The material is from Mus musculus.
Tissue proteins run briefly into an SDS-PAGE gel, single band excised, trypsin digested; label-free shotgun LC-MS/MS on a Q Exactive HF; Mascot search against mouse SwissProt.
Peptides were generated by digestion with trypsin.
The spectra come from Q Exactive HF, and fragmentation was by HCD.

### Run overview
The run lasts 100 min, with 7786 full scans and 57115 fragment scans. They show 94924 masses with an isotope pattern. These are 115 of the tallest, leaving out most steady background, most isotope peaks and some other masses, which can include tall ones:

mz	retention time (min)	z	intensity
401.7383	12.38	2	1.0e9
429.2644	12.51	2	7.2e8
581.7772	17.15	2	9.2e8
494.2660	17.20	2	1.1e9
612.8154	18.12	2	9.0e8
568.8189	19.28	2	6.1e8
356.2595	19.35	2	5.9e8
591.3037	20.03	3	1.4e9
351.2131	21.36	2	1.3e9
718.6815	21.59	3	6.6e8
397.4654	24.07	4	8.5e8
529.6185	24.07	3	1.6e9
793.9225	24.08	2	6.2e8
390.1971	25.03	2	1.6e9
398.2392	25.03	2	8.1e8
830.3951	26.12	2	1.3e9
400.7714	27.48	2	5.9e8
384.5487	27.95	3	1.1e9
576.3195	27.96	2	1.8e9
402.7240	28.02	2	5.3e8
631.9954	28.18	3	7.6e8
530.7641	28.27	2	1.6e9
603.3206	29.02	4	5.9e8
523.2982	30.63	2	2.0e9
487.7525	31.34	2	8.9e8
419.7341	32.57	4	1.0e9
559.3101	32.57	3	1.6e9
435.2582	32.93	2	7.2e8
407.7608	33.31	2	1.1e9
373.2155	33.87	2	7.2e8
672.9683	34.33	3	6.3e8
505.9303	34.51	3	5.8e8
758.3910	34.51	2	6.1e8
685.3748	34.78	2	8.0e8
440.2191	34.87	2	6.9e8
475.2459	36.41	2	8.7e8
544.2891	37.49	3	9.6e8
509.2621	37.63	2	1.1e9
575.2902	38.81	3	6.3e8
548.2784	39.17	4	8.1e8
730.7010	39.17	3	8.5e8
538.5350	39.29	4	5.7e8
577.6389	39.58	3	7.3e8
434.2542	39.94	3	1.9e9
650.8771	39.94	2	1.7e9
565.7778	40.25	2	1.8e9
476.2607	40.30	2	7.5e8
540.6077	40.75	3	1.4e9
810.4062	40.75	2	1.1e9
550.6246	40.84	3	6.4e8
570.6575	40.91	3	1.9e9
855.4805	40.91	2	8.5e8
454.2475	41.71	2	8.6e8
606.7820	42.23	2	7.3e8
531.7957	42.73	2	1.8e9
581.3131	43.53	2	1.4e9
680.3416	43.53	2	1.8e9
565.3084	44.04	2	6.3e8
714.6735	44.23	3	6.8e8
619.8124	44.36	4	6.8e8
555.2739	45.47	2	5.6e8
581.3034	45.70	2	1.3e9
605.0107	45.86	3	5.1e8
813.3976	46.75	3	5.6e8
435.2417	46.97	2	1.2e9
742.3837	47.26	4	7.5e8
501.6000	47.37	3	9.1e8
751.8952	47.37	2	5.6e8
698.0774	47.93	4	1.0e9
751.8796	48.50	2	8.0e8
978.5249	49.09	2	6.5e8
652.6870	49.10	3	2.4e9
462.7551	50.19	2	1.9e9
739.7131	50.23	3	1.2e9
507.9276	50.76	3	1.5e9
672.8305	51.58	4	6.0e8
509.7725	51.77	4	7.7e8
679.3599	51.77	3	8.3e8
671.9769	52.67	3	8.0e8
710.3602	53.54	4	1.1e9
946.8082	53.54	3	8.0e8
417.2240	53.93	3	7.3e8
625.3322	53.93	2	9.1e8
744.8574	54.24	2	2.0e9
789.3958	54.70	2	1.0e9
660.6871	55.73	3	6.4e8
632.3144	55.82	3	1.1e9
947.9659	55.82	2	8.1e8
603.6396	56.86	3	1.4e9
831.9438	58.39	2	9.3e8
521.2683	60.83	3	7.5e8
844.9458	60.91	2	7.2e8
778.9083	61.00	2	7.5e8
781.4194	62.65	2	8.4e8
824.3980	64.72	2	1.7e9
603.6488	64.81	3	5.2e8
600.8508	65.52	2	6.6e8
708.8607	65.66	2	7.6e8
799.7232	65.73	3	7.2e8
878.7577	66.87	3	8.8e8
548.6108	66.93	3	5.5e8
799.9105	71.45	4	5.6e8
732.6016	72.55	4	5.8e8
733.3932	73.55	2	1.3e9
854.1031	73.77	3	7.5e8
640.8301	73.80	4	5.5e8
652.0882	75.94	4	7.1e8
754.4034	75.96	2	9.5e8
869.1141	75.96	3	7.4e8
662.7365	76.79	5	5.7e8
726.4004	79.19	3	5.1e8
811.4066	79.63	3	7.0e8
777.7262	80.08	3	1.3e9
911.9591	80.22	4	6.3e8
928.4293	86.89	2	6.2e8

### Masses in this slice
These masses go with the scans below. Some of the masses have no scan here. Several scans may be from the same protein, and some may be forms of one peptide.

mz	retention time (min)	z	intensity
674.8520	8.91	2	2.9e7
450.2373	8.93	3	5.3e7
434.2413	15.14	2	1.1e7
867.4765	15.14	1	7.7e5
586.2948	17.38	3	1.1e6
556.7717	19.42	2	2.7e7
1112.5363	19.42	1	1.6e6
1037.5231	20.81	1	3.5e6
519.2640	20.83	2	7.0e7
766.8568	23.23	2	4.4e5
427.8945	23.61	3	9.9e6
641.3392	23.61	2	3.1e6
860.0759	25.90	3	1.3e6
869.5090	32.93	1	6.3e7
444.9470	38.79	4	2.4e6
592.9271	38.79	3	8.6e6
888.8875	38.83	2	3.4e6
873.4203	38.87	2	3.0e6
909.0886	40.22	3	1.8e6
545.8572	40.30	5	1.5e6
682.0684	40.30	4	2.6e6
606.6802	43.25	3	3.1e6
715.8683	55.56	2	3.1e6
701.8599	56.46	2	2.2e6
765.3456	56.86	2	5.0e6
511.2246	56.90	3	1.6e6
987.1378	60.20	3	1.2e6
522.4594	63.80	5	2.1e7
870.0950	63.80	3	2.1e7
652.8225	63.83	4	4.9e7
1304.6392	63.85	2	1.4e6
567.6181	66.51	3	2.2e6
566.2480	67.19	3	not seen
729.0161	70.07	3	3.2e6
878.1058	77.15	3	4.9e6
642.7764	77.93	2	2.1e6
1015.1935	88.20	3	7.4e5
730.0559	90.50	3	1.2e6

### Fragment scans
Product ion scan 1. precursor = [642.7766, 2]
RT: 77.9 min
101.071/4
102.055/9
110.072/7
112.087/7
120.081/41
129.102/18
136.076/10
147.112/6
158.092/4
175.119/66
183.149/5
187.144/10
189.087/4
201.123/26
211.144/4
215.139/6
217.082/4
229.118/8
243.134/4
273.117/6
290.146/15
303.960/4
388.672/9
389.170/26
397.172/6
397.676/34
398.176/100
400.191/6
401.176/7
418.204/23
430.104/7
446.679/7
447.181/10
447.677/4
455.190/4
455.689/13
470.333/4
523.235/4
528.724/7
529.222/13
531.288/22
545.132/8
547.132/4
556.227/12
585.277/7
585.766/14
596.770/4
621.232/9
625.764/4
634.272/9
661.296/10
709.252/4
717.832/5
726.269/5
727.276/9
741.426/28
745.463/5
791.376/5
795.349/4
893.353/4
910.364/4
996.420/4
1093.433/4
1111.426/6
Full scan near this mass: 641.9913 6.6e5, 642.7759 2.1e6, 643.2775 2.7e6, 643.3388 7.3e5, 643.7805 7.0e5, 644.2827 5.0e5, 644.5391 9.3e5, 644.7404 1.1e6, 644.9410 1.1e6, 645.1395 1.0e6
Peak annotations: 175.119 (y1 +R), 290.146 (y2 +D), 418.204 (y3 +Q), 531.288 (y4 +I), 741.426 (y6 +PI), 455.190 (y7^2+ +D(fe)), 528.724 (y8^2+ +F), 229.118 (b2 +DL), 158.092 (y1-NH3), 273.117 (y2-NH3), 400.191 (y3-H2O), 401.176 (y3-NH3), 201.123 (a2), 101.071 (imm. Q), 112.087 (imm. R-NH3), 120.081 (imm. F)
Peptide matches:
#1 DLFDPIIQDR, carrying an iron(III) ion in place of three protons (+52.911 Da) at an undetermined site (fairly confident, 90%)

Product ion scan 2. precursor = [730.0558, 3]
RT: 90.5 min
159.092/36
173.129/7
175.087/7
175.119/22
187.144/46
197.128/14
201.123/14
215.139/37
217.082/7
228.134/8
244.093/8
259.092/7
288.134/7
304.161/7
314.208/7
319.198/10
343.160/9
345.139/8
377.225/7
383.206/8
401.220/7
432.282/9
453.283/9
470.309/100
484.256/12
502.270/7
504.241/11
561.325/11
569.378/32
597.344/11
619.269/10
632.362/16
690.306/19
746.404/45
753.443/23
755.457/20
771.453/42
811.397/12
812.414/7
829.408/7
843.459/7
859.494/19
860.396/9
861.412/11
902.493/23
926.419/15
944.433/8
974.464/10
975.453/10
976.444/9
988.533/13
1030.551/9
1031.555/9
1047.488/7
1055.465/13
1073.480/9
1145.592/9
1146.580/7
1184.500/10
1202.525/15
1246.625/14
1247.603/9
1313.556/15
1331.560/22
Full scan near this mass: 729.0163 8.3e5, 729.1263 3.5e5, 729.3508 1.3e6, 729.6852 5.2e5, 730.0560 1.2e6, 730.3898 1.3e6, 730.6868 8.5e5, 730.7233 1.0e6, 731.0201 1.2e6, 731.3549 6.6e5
Peak annotations: 175.119 (y1 +R), 470.309 (y4 +PVV), 569.378 (y5 +V), 755.457 (y6 +W), 902.493 (y7 +M(ox)), 1030.551 (y8 +Q), 1246.625 (y10 +TD), 215.139 (b2 +TL), 401.220 (b3 +W), 502.270 (b4 +T), 843.459 (b7 +ILD), 453.283 (y4-NH3), 197.128 (b2-H2O), 383.206 (b3-H2O), 484.256 (b4-H2O), 597.344 (b5-H2O), 187.144 (a2), 173.129 (VT-CO internal), 201.123 (VT internal), 217.082 (TD internal), 244.093 (DQ internal), 288.134 (WT internal), 345.139 (TDQ internal), 159.092 (imm. W), 1031.555 (y8 isotope)
Peptide matches:
#1 TLWTILDVTDQM(ox)WVPVVR (confident, 98%)
Likely co-fragmented peptide: ELTERAEDEEEINAELTAK [z=3] - 319.198 (y3), 432.282 (y4), 561.325 (y5), 632.362 (y6), 746.404 (y7), 829.408 (b7), 859.494 (y8), 944.433 (b8), 988.533 (y9), 1073.480 (b9), 1202.525 (b10), 1331.560 (b11)

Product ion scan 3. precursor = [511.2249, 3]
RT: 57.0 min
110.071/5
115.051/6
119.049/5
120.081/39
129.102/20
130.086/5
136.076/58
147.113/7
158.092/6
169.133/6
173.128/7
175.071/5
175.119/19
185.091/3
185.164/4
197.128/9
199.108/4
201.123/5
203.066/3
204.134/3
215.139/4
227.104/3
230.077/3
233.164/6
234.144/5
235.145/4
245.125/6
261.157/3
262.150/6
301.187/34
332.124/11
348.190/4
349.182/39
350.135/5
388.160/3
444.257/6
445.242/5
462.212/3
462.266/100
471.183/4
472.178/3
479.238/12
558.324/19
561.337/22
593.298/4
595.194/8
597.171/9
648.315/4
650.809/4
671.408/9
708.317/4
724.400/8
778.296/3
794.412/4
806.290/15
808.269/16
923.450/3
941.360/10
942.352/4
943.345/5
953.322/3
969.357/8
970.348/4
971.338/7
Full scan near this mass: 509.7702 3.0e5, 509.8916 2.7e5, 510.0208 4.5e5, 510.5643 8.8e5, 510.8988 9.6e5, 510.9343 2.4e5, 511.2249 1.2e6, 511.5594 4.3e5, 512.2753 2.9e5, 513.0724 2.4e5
Peak annotations: 175.119 (y1 +R), 262.150 (y2 +S), 349.182 (y3 +S), 462.266 (y4 +L), 561.337 (y5 +V), 724.400 (y6 +Y), 115.051 (b2 +GG), 230.077 (b3 +D), 597.171 (b6 +DLD(al)), 808.269 (b8 +PN), 971.338 (b9 +Y), 158.092 (y1-NH3), 245.125 (y2-NH3), 444.257 (y4-H2O), 445.242 (y4-NH3), 953.322 (b9-H2O), 173.128 (LS-CO internal), 175.071 (SS internal), 201.123 (LS internal), 136.076 (imm. Y)
Peptide matches:
#1 GGDDLDPNYVLSSR plus an aluminium ion in place of three protons (+23.958 Da), site not determined (fairly confident, 90%)

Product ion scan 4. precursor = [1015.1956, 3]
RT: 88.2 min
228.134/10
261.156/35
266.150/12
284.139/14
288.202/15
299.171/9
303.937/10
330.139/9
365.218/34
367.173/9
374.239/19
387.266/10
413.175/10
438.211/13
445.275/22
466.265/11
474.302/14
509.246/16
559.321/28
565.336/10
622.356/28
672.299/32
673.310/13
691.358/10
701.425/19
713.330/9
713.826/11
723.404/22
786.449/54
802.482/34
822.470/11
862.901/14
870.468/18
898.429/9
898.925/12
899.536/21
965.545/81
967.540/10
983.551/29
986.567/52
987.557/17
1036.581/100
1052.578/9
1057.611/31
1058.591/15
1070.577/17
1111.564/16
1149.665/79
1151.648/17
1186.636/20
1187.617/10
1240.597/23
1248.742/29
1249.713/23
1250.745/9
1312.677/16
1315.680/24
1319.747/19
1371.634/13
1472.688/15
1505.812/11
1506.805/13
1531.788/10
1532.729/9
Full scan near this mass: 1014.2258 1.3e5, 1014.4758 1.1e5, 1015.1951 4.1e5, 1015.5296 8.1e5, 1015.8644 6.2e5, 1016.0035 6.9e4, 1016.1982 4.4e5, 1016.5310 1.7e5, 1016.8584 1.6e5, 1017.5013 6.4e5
Peak annotations: 288.202 (y2 +LR), 387.266 (y3 +V), 474.302 (y4 +S), 701.425 (y6 +NL), 802.482 (y7 +T), 965.545 (y8 +Y), 1036.581 (y9 +A), 1149.665 (y10 +L), 1248.742 (y11 +V), 1319.747 (y12 +A), 1505.812 (y14 +DA), 1186.636 (y22^2+), 367.173 (b4), 438.211 (b5 +A), 509.246 (b6 +A), 672.299 (b7 +Y), 1240.597 (b12), 713.330 (b14^2+ +NA), 862.901 (b17^2+ +LDA), 898.429 (b18^2+ +A), 228.134 (NL internal), 284.139 (PW internal), 299.171 (NAL internal), 713.826 (b14^2+ isotope), 898.925 (b18^2+ isotope), 1506.805 (y14 isotope)
Peptide matches:
#1 ASHAAAYPWEGVNALDAAVLAYTNLSVLR (confident, 99%)

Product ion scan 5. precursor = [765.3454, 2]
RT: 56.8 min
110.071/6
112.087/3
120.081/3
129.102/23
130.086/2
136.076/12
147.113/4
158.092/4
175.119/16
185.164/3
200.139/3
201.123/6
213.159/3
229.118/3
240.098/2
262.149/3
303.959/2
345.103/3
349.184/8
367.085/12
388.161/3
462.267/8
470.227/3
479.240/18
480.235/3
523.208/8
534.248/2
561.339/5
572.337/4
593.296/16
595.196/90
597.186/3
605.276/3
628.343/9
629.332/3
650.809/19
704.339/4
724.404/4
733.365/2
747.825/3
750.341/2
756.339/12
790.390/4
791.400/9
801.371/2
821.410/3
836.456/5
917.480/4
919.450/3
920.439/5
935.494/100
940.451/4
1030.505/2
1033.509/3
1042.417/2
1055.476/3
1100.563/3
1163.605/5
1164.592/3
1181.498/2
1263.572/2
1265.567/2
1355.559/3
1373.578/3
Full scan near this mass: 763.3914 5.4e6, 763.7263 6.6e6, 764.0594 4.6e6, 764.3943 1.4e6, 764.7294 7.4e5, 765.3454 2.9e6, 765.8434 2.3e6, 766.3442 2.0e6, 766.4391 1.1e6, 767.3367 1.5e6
Against scan 3, the neutral mass is about 1.98 Da lighter. Recurring here: that scan's y1, y2, y3, y4, y5 and y6. Shifted by that mass: scan 3's b6 to 595.196.
Peak annotations: 175.119 (y1 +R), 262.149 (y2 +S), 349.184 (y3 +S), 462.267 (y4 +L), 561.339 (y5 +V), 724.404 (y6 +Y), 935.494 (y8 +PN), 1163.605 (y10 +LD), 367.085 (b4), 595.196 (b6 +LD), 1181.498 (b11), 1355.559 (b13 +SS), 158.092 (y1-NH3), 821.410 (y7-NH3), 917.480 (y8-H2O), 756.339 (prec-H2O^2+), 185.164 (VL-CO internal), 201.123 (LS internal), 213.159 (VL internal), 229.118 (DL internal), 112.087 (imm. R-NH3), 136.076 (imm. Y)
Peptide matches:
#1 GGDDLDPNYVLSSR + a sodium ion in place of a proton (+21.982 Da) (site open) (fairly confident, 90%)

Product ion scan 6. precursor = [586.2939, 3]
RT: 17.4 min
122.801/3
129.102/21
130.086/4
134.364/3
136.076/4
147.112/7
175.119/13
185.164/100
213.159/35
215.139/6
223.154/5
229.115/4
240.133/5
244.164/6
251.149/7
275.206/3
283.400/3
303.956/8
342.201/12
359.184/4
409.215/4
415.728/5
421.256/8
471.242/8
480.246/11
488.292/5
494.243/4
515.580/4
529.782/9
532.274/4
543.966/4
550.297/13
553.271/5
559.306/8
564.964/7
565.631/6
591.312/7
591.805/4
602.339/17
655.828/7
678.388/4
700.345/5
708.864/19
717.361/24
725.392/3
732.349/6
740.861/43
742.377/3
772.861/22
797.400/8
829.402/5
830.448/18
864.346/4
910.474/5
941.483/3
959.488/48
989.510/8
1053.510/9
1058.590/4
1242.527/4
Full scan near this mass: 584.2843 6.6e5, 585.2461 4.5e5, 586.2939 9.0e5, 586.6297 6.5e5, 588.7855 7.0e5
Peak annotations: 175.119 (y1 +R), 421.256 (y3 +VF), 550.297 (y4 +E), 678.388 (y5 +K), 1053.510 (y9), 591.312 (y10^2+ +K), 655.828 (y11^2+ +E), 772.861 (y13^2+ +SM(ox)), 515.580 (y13^3+), 829.402 (y14^2+ +I), 553.271 (y14^3+), 213.159 (b2 +VI), 989.510 (y9-CH4SO), 559.306 (y10-CH4SO^2+), 740.861 (y13-CH4SO^2+), 797.400 (y14-CH4SO^2+), 185.164 (a2), 564.964 (prec-CH4SO^3+)
Peptide matches:
#1 VISM(ox)EKGGNM(ox)KEVFR (confident, 99%)
Likely co-fragmented peptide: LVEIDNGKQR [z=2] - 342.201 (b3), 488.292 (y4), 602.339 (y5), 717.361 (y6), 830.448 (y7), 959.488 (y8)

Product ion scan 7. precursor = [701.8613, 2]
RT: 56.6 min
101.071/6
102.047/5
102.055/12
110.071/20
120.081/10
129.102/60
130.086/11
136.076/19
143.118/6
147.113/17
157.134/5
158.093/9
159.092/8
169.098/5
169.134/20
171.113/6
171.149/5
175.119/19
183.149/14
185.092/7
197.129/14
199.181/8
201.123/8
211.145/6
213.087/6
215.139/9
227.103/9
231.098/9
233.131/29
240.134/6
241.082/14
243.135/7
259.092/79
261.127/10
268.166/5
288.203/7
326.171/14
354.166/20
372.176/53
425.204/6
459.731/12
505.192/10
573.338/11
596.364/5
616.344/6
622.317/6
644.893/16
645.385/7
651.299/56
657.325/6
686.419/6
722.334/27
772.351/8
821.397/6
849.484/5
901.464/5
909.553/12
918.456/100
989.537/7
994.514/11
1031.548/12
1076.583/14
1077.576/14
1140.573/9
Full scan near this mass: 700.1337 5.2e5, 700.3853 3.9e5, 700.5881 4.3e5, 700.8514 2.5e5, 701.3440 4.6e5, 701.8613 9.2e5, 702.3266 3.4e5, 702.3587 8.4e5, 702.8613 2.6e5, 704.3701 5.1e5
Peak annotations: 147.113 (y1 +K), 425.204 (y3 +YD), 651.299 (y5 +PE), 722.334 (y6 +A), 821.397 (y7 +V), 918.456 (y8 +P), 459.731 (y8^2+), 1031.548 (y9 +I), 259.092 (b2 +EE), 372.176 (b3 +I), 129.102 (y1-H2O), 130.086 (y1-NH3), 241.082 (b2-H2O), 354.166 (b3-H2O), 102.055 (a1), 231.098 (a2), 143.118 (VA-CO internal), 169.098 (AP internal), 169.134 (PV-CO internal), 171.113 (VA internal), 183.149 (IP-CO internal), 197.129 (PV internal), 211.145 (IP internal), 215.139 (EI-CO internal), 227.103 (PE internal), 243.135 (EI internal), 268.166 (PVA internal), 505.192 (PEYD internal), 657.325 (PVAPEY internal), 136.076 (imm. Y)
Peptide matches:
#1 EEIIPVAPEYDK (confident, 99%)

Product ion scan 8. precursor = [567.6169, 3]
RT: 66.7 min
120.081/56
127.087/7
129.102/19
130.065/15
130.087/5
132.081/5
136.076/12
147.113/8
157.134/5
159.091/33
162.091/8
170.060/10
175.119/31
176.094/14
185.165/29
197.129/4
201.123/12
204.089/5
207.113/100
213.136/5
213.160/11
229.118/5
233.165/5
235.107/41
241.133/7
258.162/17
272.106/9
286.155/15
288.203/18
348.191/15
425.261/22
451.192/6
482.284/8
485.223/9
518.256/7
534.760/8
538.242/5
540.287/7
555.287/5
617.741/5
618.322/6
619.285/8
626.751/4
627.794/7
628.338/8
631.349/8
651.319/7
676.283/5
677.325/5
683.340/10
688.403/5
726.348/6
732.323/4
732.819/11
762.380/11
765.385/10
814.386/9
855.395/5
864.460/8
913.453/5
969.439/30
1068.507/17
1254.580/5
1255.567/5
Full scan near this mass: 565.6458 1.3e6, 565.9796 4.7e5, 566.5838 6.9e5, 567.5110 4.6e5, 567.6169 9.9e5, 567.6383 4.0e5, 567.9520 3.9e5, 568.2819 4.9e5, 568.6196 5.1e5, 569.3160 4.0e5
Peak annotations: 175.119 (y1 +R), 288.203 (y2 +L), 425.261 (y3 +H), 213.136 (y3^2+), 540.287 (y4 +D), 726.348 (y5 +E(cam)), 855.395 (y6 +E), 969.439 (y7 +N), 485.223 (y7^2+), 1068.507 (y8 +V), 534.760 (y8^2+), 1254.580 (y9 +W), 627.794 (y9^2+), 677.325 (y10^2+ +V), 235.107 (b2 +SF), 348.191 (b3 +L), 619.285 (y9-NH3^2+), 207.113 (a2), 185.165 (LV-CO internal), 213.160 (LV internal), 286.155 (VW internal), 120.081 (imm. F), 159.091 (imm. W)
Peptide matches:
#1 SFLVWVNEE(cam)DHLR (tentative, 50%)
#2 SFLVWVNE(cam)EDHLR (doubtful, 15%)
#3 SFLVWVNEEDH(cam)LR (doubtful, 5%)

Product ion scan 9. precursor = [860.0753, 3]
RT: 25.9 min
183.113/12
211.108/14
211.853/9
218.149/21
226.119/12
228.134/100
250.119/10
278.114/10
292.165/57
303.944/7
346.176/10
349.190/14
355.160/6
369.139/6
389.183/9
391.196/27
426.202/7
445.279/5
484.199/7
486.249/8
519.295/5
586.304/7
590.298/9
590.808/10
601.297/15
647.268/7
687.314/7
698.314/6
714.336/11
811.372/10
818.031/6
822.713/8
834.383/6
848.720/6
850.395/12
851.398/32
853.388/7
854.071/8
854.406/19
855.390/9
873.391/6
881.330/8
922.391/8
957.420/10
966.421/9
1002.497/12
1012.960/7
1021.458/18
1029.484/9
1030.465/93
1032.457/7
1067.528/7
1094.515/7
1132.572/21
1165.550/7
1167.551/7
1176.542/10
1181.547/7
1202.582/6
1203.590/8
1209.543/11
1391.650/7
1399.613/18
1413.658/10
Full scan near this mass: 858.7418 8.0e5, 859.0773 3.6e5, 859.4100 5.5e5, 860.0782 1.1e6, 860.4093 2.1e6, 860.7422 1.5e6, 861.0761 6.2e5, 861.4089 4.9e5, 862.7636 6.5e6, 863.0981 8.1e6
Peak annotations: 218.149 (y2 +AK), 349.190 (y3 +M), 486.249 (y4 +H), 714.336 (y6 +NN), 851.398 (y7 +H), 426.202 (y7^2+), 590.298 (y10^2+ +LSK), 1413.658 (y12 +PD(na)), 853.388 (y14^2+ +EY), 1030.465 (y17^2+ +PQE), 1094.515 (y18^2+ +K), 228.134 (b2 +LN), 391.196 (b3 +Y), 519.295 (b4 +K), 1002.497 (b8), 1165.550 (b9 +Y), 1399.613 (b11 +PD(na)), 1021.458 (y17-H2O^2+), 211.108 (b2-NH3), 854.071 (prec-H2O^3+), 854.406 (prec-NH3^3+), 226.119 (PQ internal), 250.119 (NY-CO internal), 278.114 (NY internal), 292.165 (YK internal), 355.160 (PQE internal), 647.268 (PQEEY internal)
Peptide matches:
#1 LNYKPQEEYPDLSKHNNHMAK plus a sodium ion in place of a proton (+21.982 Da), site not determined (fairly confident, 90%)

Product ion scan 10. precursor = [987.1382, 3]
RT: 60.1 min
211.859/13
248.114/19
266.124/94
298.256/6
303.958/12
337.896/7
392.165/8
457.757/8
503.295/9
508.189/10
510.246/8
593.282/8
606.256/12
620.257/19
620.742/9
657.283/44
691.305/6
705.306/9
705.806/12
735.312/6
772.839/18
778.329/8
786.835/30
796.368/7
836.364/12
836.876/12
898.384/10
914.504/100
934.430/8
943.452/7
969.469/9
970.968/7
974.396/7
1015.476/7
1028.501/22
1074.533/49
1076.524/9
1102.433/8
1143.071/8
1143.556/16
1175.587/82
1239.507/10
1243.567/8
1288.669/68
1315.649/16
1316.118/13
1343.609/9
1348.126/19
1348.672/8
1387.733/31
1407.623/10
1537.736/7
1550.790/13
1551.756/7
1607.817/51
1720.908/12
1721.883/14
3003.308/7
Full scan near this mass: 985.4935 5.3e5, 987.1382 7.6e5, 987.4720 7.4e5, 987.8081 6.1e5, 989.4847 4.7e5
Peak annotations: 503.295 (y5), 914.504 (y9), 457.757 (y9^2+), 1074.533 (y10 +C(cam)), 1175.587 (y11 +T), 1288.669 (y12 +L), 1387.733 (y13 +V), 1550.790 (y14 +Y), 1607.817 (y15 +G), 1720.908 (y16 +L), 266.124 (b3 +AGH), 510.246 (b5 +PF), 657.283 (b6 +M(ox)), 1102.433 (b9 +W(ox)NE), 1239.507 (b10 +H), 620.257 (b10^2+), 705.306 (b12^2+ +LG), 786.835 (b13^2+ +Y), 836.364 (b14^2+ +V), 943.452 (b16^2+ +LT), 1143.071 (y20-H2O^2+), 1143.556 (y20-NH3^2+), 248.114 (b3-H2O), 593.282 (b6-CH4SO), 778.329 (b13-NH3^2+), 934.430 (b16-H2O^2+), 392.165 (PFM(ox) internal), 705.806 (b12^2+ isotope)
Peptide matches:
#1 AGHPFM(ox)W(ox)NEHLGYVLTC(cam)PSNLGTGLR (leaning, 70%)

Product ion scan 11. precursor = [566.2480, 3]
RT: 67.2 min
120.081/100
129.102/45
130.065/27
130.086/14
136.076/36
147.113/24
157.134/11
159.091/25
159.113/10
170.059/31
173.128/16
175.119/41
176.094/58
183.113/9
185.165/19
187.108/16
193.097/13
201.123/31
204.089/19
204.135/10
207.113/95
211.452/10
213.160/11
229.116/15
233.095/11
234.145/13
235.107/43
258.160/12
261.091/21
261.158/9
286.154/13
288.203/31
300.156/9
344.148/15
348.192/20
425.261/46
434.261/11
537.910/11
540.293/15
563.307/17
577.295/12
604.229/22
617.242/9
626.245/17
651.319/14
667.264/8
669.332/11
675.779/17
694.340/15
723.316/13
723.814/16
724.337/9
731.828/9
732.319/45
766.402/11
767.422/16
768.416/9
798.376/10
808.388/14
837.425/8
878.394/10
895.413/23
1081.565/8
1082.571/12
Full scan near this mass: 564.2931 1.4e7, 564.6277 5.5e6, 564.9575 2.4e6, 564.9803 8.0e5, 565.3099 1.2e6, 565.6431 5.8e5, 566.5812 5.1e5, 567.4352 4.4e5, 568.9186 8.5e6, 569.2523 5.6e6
Peak annotations: 175.119 (y1 +R), 288.203 (y2 +L), 425.261 (y3 +H), 540.293 (y4 +D), 669.332 (y5 +E), 731.828 (y11^2+), 235.107 (b2 +SF), 348.192 (b3 +L), 651.319 (y5-H2O), 207.113 (a2), 120.081 (imm. F), 159.091 (imm. W)
Peptide matches:
#1 SFLVWVNEEDHLR + an iron(III) ion in place of three protons (+52.911 Da) (site open) (fairly confident, 90%)

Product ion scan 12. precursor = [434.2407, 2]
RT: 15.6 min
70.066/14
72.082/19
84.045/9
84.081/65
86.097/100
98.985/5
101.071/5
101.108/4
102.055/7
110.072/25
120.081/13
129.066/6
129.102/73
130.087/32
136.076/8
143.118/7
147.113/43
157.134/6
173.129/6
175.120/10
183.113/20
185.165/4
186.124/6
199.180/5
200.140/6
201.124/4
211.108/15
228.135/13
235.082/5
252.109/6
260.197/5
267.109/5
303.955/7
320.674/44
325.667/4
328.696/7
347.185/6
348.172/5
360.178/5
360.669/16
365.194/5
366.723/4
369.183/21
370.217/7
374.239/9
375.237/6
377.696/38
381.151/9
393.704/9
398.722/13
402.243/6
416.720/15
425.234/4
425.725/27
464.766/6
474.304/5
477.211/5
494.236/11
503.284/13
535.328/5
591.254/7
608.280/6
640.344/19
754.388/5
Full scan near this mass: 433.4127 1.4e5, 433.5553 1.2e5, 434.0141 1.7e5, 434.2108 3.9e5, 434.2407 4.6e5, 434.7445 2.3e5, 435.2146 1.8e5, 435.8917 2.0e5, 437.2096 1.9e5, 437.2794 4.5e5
Peak annotations: 147.113 (y1 +K), 260.197 (y2 +L), 374.239 (y3 +N), 503.284 (y4 +E), 640.344 (y5 +H), 320.674 (y5^2+), 754.388 (y6 +N), 377.696 (y6^2+), 228.135 (b2 +LN), 365.194 (b3 +H), 494.236 (b4 +E), 608.280 (b5 +N), 129.102 (y1-H2O), 130.087 (y1-NH3), 369.183 (y6-NH3^2+), 211.108 (b2-NH3), 347.185 (b3-H2O), 477.211 (b4-NH3), 591.254 (b5-NH3), 200.140 (a2), 425.234 (prec-H2O^2+), 425.725 (prec-NH3^2+), 252.109 (NH internal), 267.109 (HE internal), 381.151 (NHE internal), 84.045 (imm. E-H2O), 84.081 (imm. K-NH3), 86.097 (imm. L/I), 101.108 (imm. K), 102.055 (imm. E), 110.072 (imm. H)
Peptide matches:
#1 LNHENLK (confident, 99%)

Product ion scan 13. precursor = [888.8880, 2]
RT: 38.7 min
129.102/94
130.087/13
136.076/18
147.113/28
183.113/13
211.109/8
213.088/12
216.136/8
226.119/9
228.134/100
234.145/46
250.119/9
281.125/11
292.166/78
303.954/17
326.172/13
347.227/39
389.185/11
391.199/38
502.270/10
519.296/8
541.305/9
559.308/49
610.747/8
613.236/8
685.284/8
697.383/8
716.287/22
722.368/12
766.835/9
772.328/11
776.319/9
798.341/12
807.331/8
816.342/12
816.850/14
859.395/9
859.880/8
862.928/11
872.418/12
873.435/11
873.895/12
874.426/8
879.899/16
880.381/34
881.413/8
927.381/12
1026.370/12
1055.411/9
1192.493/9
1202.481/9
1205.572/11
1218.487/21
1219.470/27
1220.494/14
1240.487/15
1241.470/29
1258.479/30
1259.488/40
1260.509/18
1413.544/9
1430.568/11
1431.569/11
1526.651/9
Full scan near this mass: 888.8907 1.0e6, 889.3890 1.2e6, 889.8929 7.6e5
Relative to scan 9, the neutral mass is about 801.44 Da lighter. Shared peaks include that scan's b2, b3 and b4.
Peak annotations: 147.113 (y1 +K), 234.145 (y2 +S), 347.227 (y3 +L), 559.308 (y5 +PD), 722.368 (y6 +Y), 1258.479 (y10), 228.134 (b2 +LN), 391.199 (b3 +Y), 519.296 (b4 +K), 873.435 (b7 +PQE), 1055.411 (b8 +E(fe)), 1218.487 (b9 +Y), 1430.568 (b11 +PD), 772.328 (b12^2+ +L), 129.102 (y1-H2O), 130.087 (y1-NH3), 216.136 (y2-H2O), 541.305 (y5-H2O), 1240.487 (y10-H2O), 1241.470 (y10-NH3), 685.284 (y11-NH3^2+), 211.109 (b2-NH3), 502.270 (b4-NH3), 1413.544 (b11-NH3), 807.331 (b13-NH3^2+), 880.381 (prec-NH3^2+), 213.088 (PD internal), 226.119 (PQ internal), 292.166 (YK internal), 326.172 (PDL internal), 136.076 (imm. Y), 1259.488 (y10 isotope), 1431.569 (b11 isotope)
Peptide matches:
#1 LNYKPQEEYPDLSK, carrying an iron(III) ion in place of three protons (+52.911 Da) at an undetermined site (fairly confident, 90%)

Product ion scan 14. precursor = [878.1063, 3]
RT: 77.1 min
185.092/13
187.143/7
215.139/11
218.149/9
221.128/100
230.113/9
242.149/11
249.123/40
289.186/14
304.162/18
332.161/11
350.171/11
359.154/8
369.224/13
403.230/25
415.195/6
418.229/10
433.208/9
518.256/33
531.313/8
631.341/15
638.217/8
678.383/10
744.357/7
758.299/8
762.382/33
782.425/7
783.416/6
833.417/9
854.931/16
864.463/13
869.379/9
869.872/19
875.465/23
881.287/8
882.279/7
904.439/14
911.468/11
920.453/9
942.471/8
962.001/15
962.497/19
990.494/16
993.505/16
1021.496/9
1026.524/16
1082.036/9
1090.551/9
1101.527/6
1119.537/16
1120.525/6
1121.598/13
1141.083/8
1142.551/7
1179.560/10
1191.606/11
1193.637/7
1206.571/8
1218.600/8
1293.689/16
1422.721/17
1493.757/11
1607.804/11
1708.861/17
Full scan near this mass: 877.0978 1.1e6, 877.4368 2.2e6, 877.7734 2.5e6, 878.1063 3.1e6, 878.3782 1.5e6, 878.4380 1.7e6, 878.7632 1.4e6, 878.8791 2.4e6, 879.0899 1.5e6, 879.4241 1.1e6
Peak annotations: -
Peptide matches: unassigned
Several fragments fit a peptide of similar m/z: TFTTQETITNAETAKEWFLEAAK [z=3] - 218.149 (y2), 249.123 (b2), 289.186 (y3), 350.171 (b3), 418.229 (y4), 531.313 (y5), 678.383 (y6), 864.463 (y7), 993.505 (y8), 1121.598 (y9), 1293.689 (y11), 1422.721 (y12), 1493.757 (y13), 1607.804 (y14), 1708.861 (y15)

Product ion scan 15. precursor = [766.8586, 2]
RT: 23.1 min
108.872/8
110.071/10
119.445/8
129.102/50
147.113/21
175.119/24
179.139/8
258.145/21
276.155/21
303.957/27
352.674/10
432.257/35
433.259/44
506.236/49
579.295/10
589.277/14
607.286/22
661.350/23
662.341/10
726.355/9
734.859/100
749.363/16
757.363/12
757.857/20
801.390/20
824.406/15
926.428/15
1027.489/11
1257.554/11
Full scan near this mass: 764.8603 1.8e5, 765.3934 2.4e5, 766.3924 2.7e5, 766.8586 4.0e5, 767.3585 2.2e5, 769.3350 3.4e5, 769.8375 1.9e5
Peak annotations: 147.113 (y1 +K), 276.155 (y2 +E), 926.428 (y8), 1027.489 (y9 +T), 506.236 (b4), 607.286 (b5 +T), 352.674 (b6^2+ +P), 801.390 (b7 +P), 1257.554 (b11), 129.102 (y1-H2O), 258.145 (y2-H2O), 589.277 (b5-H2O), 734.859 (prec-CH4SO^2+), 757.857 (prec-H2O^2+)
Peptide matches:
#1 RSFDTPPPPM(ox)DEK (confident, 99%)

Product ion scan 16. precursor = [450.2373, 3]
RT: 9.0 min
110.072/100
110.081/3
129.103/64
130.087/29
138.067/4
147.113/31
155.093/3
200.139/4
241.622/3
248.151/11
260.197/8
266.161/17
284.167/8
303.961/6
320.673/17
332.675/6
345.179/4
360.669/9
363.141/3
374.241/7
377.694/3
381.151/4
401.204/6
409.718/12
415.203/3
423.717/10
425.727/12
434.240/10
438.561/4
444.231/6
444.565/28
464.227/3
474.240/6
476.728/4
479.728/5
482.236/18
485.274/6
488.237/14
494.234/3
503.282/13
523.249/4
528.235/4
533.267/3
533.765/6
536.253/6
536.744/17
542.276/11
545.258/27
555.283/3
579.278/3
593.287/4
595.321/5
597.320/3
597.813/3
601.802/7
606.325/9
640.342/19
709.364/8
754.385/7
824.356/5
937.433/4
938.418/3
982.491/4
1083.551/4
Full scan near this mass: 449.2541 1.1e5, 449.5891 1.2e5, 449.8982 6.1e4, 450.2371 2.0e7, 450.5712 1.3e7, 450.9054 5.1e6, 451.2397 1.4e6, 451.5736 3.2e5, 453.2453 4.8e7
Against scan 12, the neutral mass is about 481.22 Da heavier. The peaks in common include scan 12's y1, y2, y3, y4, y5, y5^2+, y6 and y6^2+. Shifted by that mass: scan 12's b2 to 709.364 (b6 here).
Peak annotations: 147.113 (y1 +K), 260.197 (y2 +L), 374.241 (y3 +N), 503.282 (y4 +E), 640.342 (y5 +H), 320.673 (y5^2+), 754.385 (y6 +N), 377.694 (y6^2+), 434.240 (y7^2+ +L), 982.491 (y8 +D), 1083.551 (y9 +T), 542.276 (y9^2+), 606.325 (y10^2+ +K), 266.161 (b2 +HK), 482.236 (b4 +TD), 241.622 (b4^2+), 595.321 (b5 +L), 709.364 (b6 +N), 423.717 (b7^2+ +H), 488.237 (b8^2+ +E), 545.258 (b9^2+ +N), 601.802 (b10^2+ +L), 129.103 (y1-H2O), 130.087 (y1-NH3), 485.274 (y4-H2O), 425.727 (y7-NH3^2+), 533.267 (y9-H2O^2+), 533.765 (y9-NH3^2+), 597.320 (y10-H2O^2+), 597.813 (y10-NH3^2+), 248.151 (b2-H2O), 464.227 (b4-H2O), 415.203 (b7-NH3^2+), 479.728 (b8-NH3^2+), 536.253 (b9-H2O^2+), 536.744 (b9-NH3^2+), 593.287 (b10-NH3^2+), 444.231 (prec-H2O^3+), 444.565 (prec-NH3^3+), 345.179 (KTD internal), 363.141 (NHE-H2O internal), 381.151 (NHE internal), 494.234 (LNHE internal), 110.072 (imm. H)
Peptide matches:
#1 HKTDLNHENLK (confident, 99%)

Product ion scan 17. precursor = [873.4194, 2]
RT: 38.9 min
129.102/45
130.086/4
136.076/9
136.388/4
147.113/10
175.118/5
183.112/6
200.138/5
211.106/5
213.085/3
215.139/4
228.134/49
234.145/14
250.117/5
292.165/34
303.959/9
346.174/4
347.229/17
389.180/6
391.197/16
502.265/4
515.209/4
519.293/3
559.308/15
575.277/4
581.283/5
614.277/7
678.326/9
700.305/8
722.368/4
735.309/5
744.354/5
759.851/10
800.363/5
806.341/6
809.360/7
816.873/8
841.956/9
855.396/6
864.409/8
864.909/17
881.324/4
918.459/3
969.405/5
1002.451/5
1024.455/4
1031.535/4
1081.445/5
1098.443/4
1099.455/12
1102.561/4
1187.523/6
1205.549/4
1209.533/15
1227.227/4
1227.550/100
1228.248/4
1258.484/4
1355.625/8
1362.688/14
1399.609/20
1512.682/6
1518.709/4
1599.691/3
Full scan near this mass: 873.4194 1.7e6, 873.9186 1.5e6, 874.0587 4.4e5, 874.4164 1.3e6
Compared with scan 9, this peptide measures about 832.38 Da lighter. The peaks in common include scan 9's b2, b3, b4 and b11. Shifted by that mass, divided by the ion's charge: scan 9's y17^2+ to 614.277 (y10^2+ here), y18^2+ to 678.326 (y11^2+ here).
Peak annotations: 147.113 (y1 +K), 234.145 (y2 +S), 347.229 (y3 +L), 559.308 (y5 +PD), 722.368 (y6 +Y), 1002.451 (y8 +E(na)E), 1227.550 (y10 +PQ), 614.277 (y10^2+), 1355.625 (y11 +K), 678.326 (y11^2+), 1518.709 (y12 +Y), 759.851 (y12^2+), 816.873 (y13^2+ +N), 228.134 (b2 +LN), 391.197 (b3 +Y), 519.293 (b4 +K), 1024.455 (b8), 1187.523 (b9 +Y), 1399.609 (b11 +PD), 700.305 (b11^2+), 1512.682 (b12 +L), 800.363 (b13^2+ +S), 129.102 (y1-H2O), 130.086 (y1-NH3), 1209.533 (y10-H2O), 211.106 (b2-NH3), 502.265 (b4-NH3), 200.138 (a2), 864.409 (prec-H2O^2+), 864.909 (prec-NH3^2+), 213.085 (PD internal), 292.165 (YK internal), 136.076 (imm. Y)
Peptide matches:
#1 LNYKPQEEYPDLSK with a sodium ion in place of a proton (+21.982 Da) (unlocalised) (fairly confident, 90%)

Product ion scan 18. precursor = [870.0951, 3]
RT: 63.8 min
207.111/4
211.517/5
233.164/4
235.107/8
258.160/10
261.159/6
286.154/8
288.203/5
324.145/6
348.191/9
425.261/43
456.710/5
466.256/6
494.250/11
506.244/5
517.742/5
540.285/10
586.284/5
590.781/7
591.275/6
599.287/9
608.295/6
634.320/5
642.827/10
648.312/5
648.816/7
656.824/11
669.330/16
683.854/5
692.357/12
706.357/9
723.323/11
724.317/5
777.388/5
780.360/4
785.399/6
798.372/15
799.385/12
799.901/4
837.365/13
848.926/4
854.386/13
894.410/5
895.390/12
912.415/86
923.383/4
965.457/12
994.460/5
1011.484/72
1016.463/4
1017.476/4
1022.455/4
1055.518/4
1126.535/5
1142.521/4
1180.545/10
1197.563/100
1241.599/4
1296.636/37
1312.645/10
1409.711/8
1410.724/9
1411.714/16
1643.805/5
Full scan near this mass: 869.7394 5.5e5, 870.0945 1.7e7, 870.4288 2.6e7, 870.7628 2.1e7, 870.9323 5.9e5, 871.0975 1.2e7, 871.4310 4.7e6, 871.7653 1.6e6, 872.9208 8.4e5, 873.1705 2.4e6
Against scan 11, this peptide measures about 911.54 Da heavier. Recurring here: scan 11's y2, y3, y4 and y5.
Peak annotations: 288.203 (y2 +LR), 425.261 (y3 +H), 540.285 (y4 +D), 669.330 (y5 +E), 798.372 (y6 +E), 912.415 (y7 +N), 456.710 (y7^2+), 1011.484 (y8 +V), 506.244 (y8^2+), 1197.563 (y9 +W), 599.287 (y9^2+), 1296.636 (y10 +V), 648.816 (y10^2+), 1409.711 (y11 +L), 1643.805 (y13 +SF), 1126.535 (y18^2+), 494.250 (b4), 608.295 (b5 +N), 723.323 (b6 +D), 837.365 (b7 +N), 965.457 (b8 +K), 1312.645 (b11 +SFL), 656.824 (b11^2+), 1411.714 (b12 +V), 706.357 (b12^2+), 799.385 (b13^2+ +W), 848.926 (b14^2+ +V), 780.360 (y6-H2O), 894.410 (y7-H2O), 895.390 (y7-NH3), 994.460 (y8-NH3), 1180.545 (y9-NH3), 590.781 (y9-NH3^2+), 591.275 (b5-NH3), 517.742 (b9-H2O^2+), 648.312 (b11-NH3^2+), 466.256 (a4), 207.111 (SF-CO internal), 233.164 (FL-CO internal), 235.107 (SF internal), 258.160 (VW-CO internal), 261.159 (FL internal), 286.154 (VW internal), 324.145 (WH internal), 348.191 (SFL internal), 1410.724 (y11 isotope)
Peptide matches:
#1 GIWHNDNKSFLVWVNEEDHLR (confident, 99%)

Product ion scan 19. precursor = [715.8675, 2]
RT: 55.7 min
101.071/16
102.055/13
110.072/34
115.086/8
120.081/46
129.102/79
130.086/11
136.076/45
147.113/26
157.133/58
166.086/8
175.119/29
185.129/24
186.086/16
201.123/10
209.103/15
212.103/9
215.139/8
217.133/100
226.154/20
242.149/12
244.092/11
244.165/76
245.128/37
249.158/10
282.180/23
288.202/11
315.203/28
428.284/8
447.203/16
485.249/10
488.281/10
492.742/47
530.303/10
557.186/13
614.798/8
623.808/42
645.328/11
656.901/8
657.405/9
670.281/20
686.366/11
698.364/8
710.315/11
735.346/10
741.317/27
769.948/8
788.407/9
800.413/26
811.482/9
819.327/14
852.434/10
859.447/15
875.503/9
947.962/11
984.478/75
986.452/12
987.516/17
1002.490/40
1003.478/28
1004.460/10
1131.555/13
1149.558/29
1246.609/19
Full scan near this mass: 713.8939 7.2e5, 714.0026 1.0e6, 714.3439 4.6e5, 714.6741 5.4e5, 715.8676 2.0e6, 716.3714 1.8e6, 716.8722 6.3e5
Peak annotations: 147.113 (y1 +K), 244.165 (y2 +P), 315.203 (y3 +A), 428.284 (y4 +I), 686.366 (y6 +EE), 800.413 (y7 +N), 1002.490 (y8 +W(ox)), 1149.558 (y9 +F), 1246.609 (y10 +P), 623.808 (y10^2+), 185.129 (b2 +AL), 282.180 (b3 +P), 129.102 (y1-H2O), 130.086 (y1-NH3), 226.154 (y2-H2O), 984.478 (y8-H2O), 492.742 (y8-H2O^2+), 1131.555 (y9-H2O), 614.798 (y10-H2O^2+), 157.133 (a2), 217.133 (PF-CO internal), 244.092 (NE internal), 245.128 (PF internal), 447.203 (PFW(ox) internal), 819.327 (PFW(ox)NEE internal), 102.055 (imm. E), 120.081 (imm. F)
Peptide matches:
#1 ALPFW(ox)NEEIAPK (fairly confident, 90%)

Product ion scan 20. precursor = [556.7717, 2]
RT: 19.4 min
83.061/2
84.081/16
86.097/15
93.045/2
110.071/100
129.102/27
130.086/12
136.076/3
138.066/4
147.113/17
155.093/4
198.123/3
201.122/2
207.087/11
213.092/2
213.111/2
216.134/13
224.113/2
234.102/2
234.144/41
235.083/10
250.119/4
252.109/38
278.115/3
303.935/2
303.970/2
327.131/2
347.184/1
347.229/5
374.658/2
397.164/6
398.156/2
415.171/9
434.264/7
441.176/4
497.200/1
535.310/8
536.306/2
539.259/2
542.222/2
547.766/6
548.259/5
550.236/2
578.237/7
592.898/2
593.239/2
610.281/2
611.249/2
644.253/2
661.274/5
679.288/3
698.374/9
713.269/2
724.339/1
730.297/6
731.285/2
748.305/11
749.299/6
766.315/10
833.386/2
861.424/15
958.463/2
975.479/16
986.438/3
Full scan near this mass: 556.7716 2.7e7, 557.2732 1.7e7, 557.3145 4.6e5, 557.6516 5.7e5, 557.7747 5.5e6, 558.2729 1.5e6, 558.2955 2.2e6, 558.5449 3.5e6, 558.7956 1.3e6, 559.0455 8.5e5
Peak annotations: 147.113 (y1 +K), 234.144 (y2 +S), 347.229 (y3 +I), 434.264 (y4 +S), 535.310 (y5 +T), 698.374 (y6 +Y), 861.424 (y7 +Y), 975.479 (y8 +N), 252.109 (b2 +HN), 415.171 (b3 +Y), 578.237 (b4 +Y), 679.288 (b5 +T), 766.315 (b6 +S), 129.102 (y1-H2O), 130.086 (y1-NH3), 216.134 (y2-H2O), 958.463 (y8-NH3), 234.102 (b2-H2O), 235.083 (b2-NH3), 397.164 (b3-H2O), 661.274 (b5-H2O), 748.305 (b6-H2O), 749.299 (b6-NH3), 374.658 (b6-H2O^2+), 224.113 (a2), 547.766 (prec-H2O^2+), 548.259 (prec-NH3^2+), 201.122 (SI internal), 250.119 (NY-CO internal), 278.115 (NY internal), 441.176 (NYY internal), 542.222 (NYYT internal), 84.081 (imm. K-NH3), 86.097 (imm. L/I), 110.071 (imm. H), 136.076 (imm. Y)
Peptide matches:
#1 HNYYTSISK (confident, 99%)

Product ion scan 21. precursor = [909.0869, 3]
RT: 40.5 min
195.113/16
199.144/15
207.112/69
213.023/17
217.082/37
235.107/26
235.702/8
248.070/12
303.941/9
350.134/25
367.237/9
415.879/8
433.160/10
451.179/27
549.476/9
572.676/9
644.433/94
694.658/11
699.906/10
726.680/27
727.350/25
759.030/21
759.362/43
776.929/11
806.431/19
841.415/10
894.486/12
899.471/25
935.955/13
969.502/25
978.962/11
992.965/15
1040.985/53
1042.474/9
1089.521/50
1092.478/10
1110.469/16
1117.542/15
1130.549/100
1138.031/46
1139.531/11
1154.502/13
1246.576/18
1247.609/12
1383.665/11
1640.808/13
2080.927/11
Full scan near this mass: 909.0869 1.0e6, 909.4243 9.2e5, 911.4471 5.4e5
Peak annotations: 806.431 (y7), 969.502 (y8 +Y), 1383.665 (y11 +HNY), 1640.808 (y13 +EK), 1040.985 (y17^2+), 1089.521 (y18^2+ +P), 1138.031 (y19^2+ +P), 235.107 (b2 +SF), 350.134 (b3 +D), 451.179 (b4 +T), 1154.502 (b20^2+), 207.112 (a2)
Peptide matches:
#1 SFDTPPPPMDEKHNYYTSISKDR (fairly confident, 90%)

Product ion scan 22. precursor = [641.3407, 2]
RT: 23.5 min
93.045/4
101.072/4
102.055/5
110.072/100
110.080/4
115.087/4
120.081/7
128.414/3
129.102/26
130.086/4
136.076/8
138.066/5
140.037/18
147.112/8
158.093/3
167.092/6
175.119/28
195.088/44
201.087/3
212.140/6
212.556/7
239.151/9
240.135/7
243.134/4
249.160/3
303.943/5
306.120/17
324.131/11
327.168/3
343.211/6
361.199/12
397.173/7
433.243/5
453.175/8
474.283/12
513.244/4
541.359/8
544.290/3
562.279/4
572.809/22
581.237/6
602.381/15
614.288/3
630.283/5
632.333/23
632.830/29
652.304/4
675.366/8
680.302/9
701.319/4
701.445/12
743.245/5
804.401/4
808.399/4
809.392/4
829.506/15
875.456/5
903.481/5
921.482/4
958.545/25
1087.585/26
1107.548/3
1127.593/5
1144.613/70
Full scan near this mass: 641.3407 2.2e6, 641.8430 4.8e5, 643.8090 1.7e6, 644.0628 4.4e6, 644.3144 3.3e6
Peak annotations: 175.119 (y1 +R), 361.199 (y2 +W), 474.283 (y3 +I), 602.381 (y4 +K), 701.445 (y5 +V), 829.506 (y6 +Q), 958.545 (y7 +E), 1087.585 (y8 +E), 544.290 (y8^2+), 1144.613 (y9 +G), 572.809 (y9^2+), 195.088 (b2 +HG), 324.131 (b3 +E), 453.175 (b4 +E), 581.237 (b5 +Q), 680.302 (b6 +V), 808.399 (b7 +K), 921.482 (b8 +I), 1107.548 (b9 +W), 158.093 (y1-NH3), 1127.593 (y9-NH3), 306.120 (b3-H2O), 903.481 (b8-H2O), 167.092 (a2), 652.304 (a6), 632.333 (prec-H2O^2+), 632.830 (prec-NH3^2+), 101.072 (imm. Q), 102.055 (imm. E), 110.072 (imm. H)
Peptide matches:
#1 HGEEQVKIWR (confident, 99%)

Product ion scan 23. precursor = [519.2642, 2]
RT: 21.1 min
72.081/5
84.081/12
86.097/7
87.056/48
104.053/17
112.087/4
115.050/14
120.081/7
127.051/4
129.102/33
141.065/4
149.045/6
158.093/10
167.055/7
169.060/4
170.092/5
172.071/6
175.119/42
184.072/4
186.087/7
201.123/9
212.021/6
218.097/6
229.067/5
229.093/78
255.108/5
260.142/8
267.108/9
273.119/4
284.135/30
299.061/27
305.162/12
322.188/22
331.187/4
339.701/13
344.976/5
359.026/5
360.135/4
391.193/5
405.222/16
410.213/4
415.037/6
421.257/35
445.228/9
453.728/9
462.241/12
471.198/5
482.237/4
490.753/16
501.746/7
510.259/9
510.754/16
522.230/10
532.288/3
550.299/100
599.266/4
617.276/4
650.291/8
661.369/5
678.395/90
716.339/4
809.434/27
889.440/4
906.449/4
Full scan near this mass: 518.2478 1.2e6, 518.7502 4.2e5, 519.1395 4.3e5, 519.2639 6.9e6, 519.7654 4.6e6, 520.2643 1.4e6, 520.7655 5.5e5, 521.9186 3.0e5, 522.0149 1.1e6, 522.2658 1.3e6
Relative to scan 6, the neutral mass is about 719.35 Da lighter. Recurring here: scan 6's y1, y3, y4 and y5.
Peak annotations: 175.119 (y1 +R), 322.188 (y2 +F), 421.257 (y3 +V), 550.299 (y4 +E), 678.395 (y5 +K), 339.701 (y5^2+), 809.434 (y6 +M), 405.222 (y6^2+), 462.241 (y7^2+ +N), 490.753 (y8^2+ +G), 115.050 (b2 +GG), 229.093 (b3 +N), 360.135 (b4 +M), 617.276 (b6 +KE), 716.339 (b7 +V), 158.093 (y1-NH3), 305.162 (y2-NH3), 532.288 (y4-H2O), 661.369 (y5-NH3), 331.187 (y5-NH3^2+), 906.449 (y7-NH3), 453.728 (y7-NH3^2+), 482.237 (y8-NH3^2+), 471.198 (b5-NH3), 599.266 (b6-H2O), 87.056 (a2), 510.259 (prec-H2O^2+), 510.754 (prec-NH3^2+), 172.071 (GN internal), 260.142 (MK internal), 72.081 (imm. V), 84.081 (imm. K-NH3), 104.053 (imm. M), 112.087 (imm. R-NH3), 120.081 (imm. F)
Peptide matches:
#1 GGNMKEVFR (confident, 99%)

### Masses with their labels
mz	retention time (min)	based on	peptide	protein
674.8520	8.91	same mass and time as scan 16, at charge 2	HKTDLNHENLK	Ckm
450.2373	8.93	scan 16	HKTDLNHENLK	Ckm
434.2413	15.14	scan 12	LNHENLK	Ckm
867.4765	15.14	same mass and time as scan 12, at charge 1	LNHENLK	Ckm
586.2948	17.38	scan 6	VISM(ox)EKGGNM(ox)KEVFR	Ckm
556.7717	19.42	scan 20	HNYYTSISK	Pgam2
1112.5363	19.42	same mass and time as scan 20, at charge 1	HNYYTSISK	Pgam2
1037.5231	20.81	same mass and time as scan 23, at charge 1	GGNMKEVFR	Ckm
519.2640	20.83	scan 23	GGNMKEVFR	Ckm
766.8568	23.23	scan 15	RSFDTPPPPM(ox)DEK	Pgam2
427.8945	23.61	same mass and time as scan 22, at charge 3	HGEEQVKIWR	Pgam2
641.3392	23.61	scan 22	HGEEQVKIWR	Pgam2
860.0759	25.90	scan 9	LNYKPQEEYPDLSKHNNHMAK and a sodium ion in place of a proton (+21.982 Da), position not fixed by the fragments	Ckm
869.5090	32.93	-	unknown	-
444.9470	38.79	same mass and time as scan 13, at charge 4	LNYKPQEEYPDLSK + an iron(III) ion in place of three protons (+52.911 Da) (site open)	Ckm
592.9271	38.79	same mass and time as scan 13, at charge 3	LNYKPQEEYPDLSK + an iron(III) ion in place of three protons (+52.911 Da) (site open)	Ckm
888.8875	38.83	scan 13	LNYKPQEEYPDLSK, carrying an iron(III) ion in place of three protons (+52.911 Da) at an undetermined site	Ckm
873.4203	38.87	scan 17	LNYKPQEEYPDLSK, carrying a sodium ion in place of a proton (+21.982 Da) at an undetermined site	Ckm
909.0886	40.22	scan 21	SFDTPPPPMDEKHNYYTSISKDR	Pgam2
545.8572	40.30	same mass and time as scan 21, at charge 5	SFDTPPPPMDEKHNYYTSISKDR	Pgam2
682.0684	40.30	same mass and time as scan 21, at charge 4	SFDTPPPPMDEKHNYYTSISKDR	Pgam2
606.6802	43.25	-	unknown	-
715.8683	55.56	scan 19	ALPFW(ox)NEEIAPK	Pgam2
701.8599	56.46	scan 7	EEIIPVAPEYDK	Acadm
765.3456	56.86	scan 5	GGDDLDPNYVLSSR plus a sodium ion in place of a proton (+21.982 Da), site not determined	Ckm (or a close relative)
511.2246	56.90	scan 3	GGDDLDPNYVLSSR plus an aluminium ion in place of three protons (+23.958 Da), site not determined	Ckm (or a close relative)
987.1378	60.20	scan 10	AGHPFM(ox)W(ox)NEHLGYVLTC(cam)PSNLGTGLR (uncertain)	Ckm, if the peptide is right
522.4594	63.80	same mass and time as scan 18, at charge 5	GIWHNDNKSFLVWVNEEDHLR	Ckm
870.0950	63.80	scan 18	GIWHNDNKSFLVWVNEEDHLR	Ckm
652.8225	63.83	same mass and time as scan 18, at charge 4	GIWHNDNKSFLVWVNEEDHLR	Ckm
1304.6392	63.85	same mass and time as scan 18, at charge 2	GIWHNDNKSFLVWVNEEDHLR	Ckm
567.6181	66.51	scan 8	SFLVWVNEE(cam)DHLR (only a guess)	Ckm, if the peptide is right
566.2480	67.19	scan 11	SFLVWVNEEDHLR with an iron(III) ion in place of three protons (+52.911 Da); the site is not settled	Ckm
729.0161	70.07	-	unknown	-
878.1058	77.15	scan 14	unknown	-
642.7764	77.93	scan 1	DLFDPIIQDR plus an iron(III) ion in place of three protons (+52.911 Da), site not determined	Ckm
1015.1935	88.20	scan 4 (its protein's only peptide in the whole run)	ASHAAAYPWEGVNALDAAVLAYTNLSVLR	Pm20d2 (rests on one peptide)
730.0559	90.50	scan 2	TLWTILDVTDQM(ox)WVPVVR	Pgam2

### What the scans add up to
- Scans 1, 3, 5, 6, 9, 11, 12, 13, 16, 17, 18 and 23: 10 peptides of Creatine kinase M-type (Ckm, P07310). These scans cover residues 12-32, 87-96, 106-130 and 216-251 of its 381 residues. 1 of the peptides could also come from a close relative. Scans 8 and 10 may belong here too.
- Scans 2, 15, 19, 20, 21 and 22: 6 peptides of Phosphoglycerate mutase 2 (Pgam2, O70250). These scans cover residues 66-83, 107-140 and 163-174 of its 253 residues.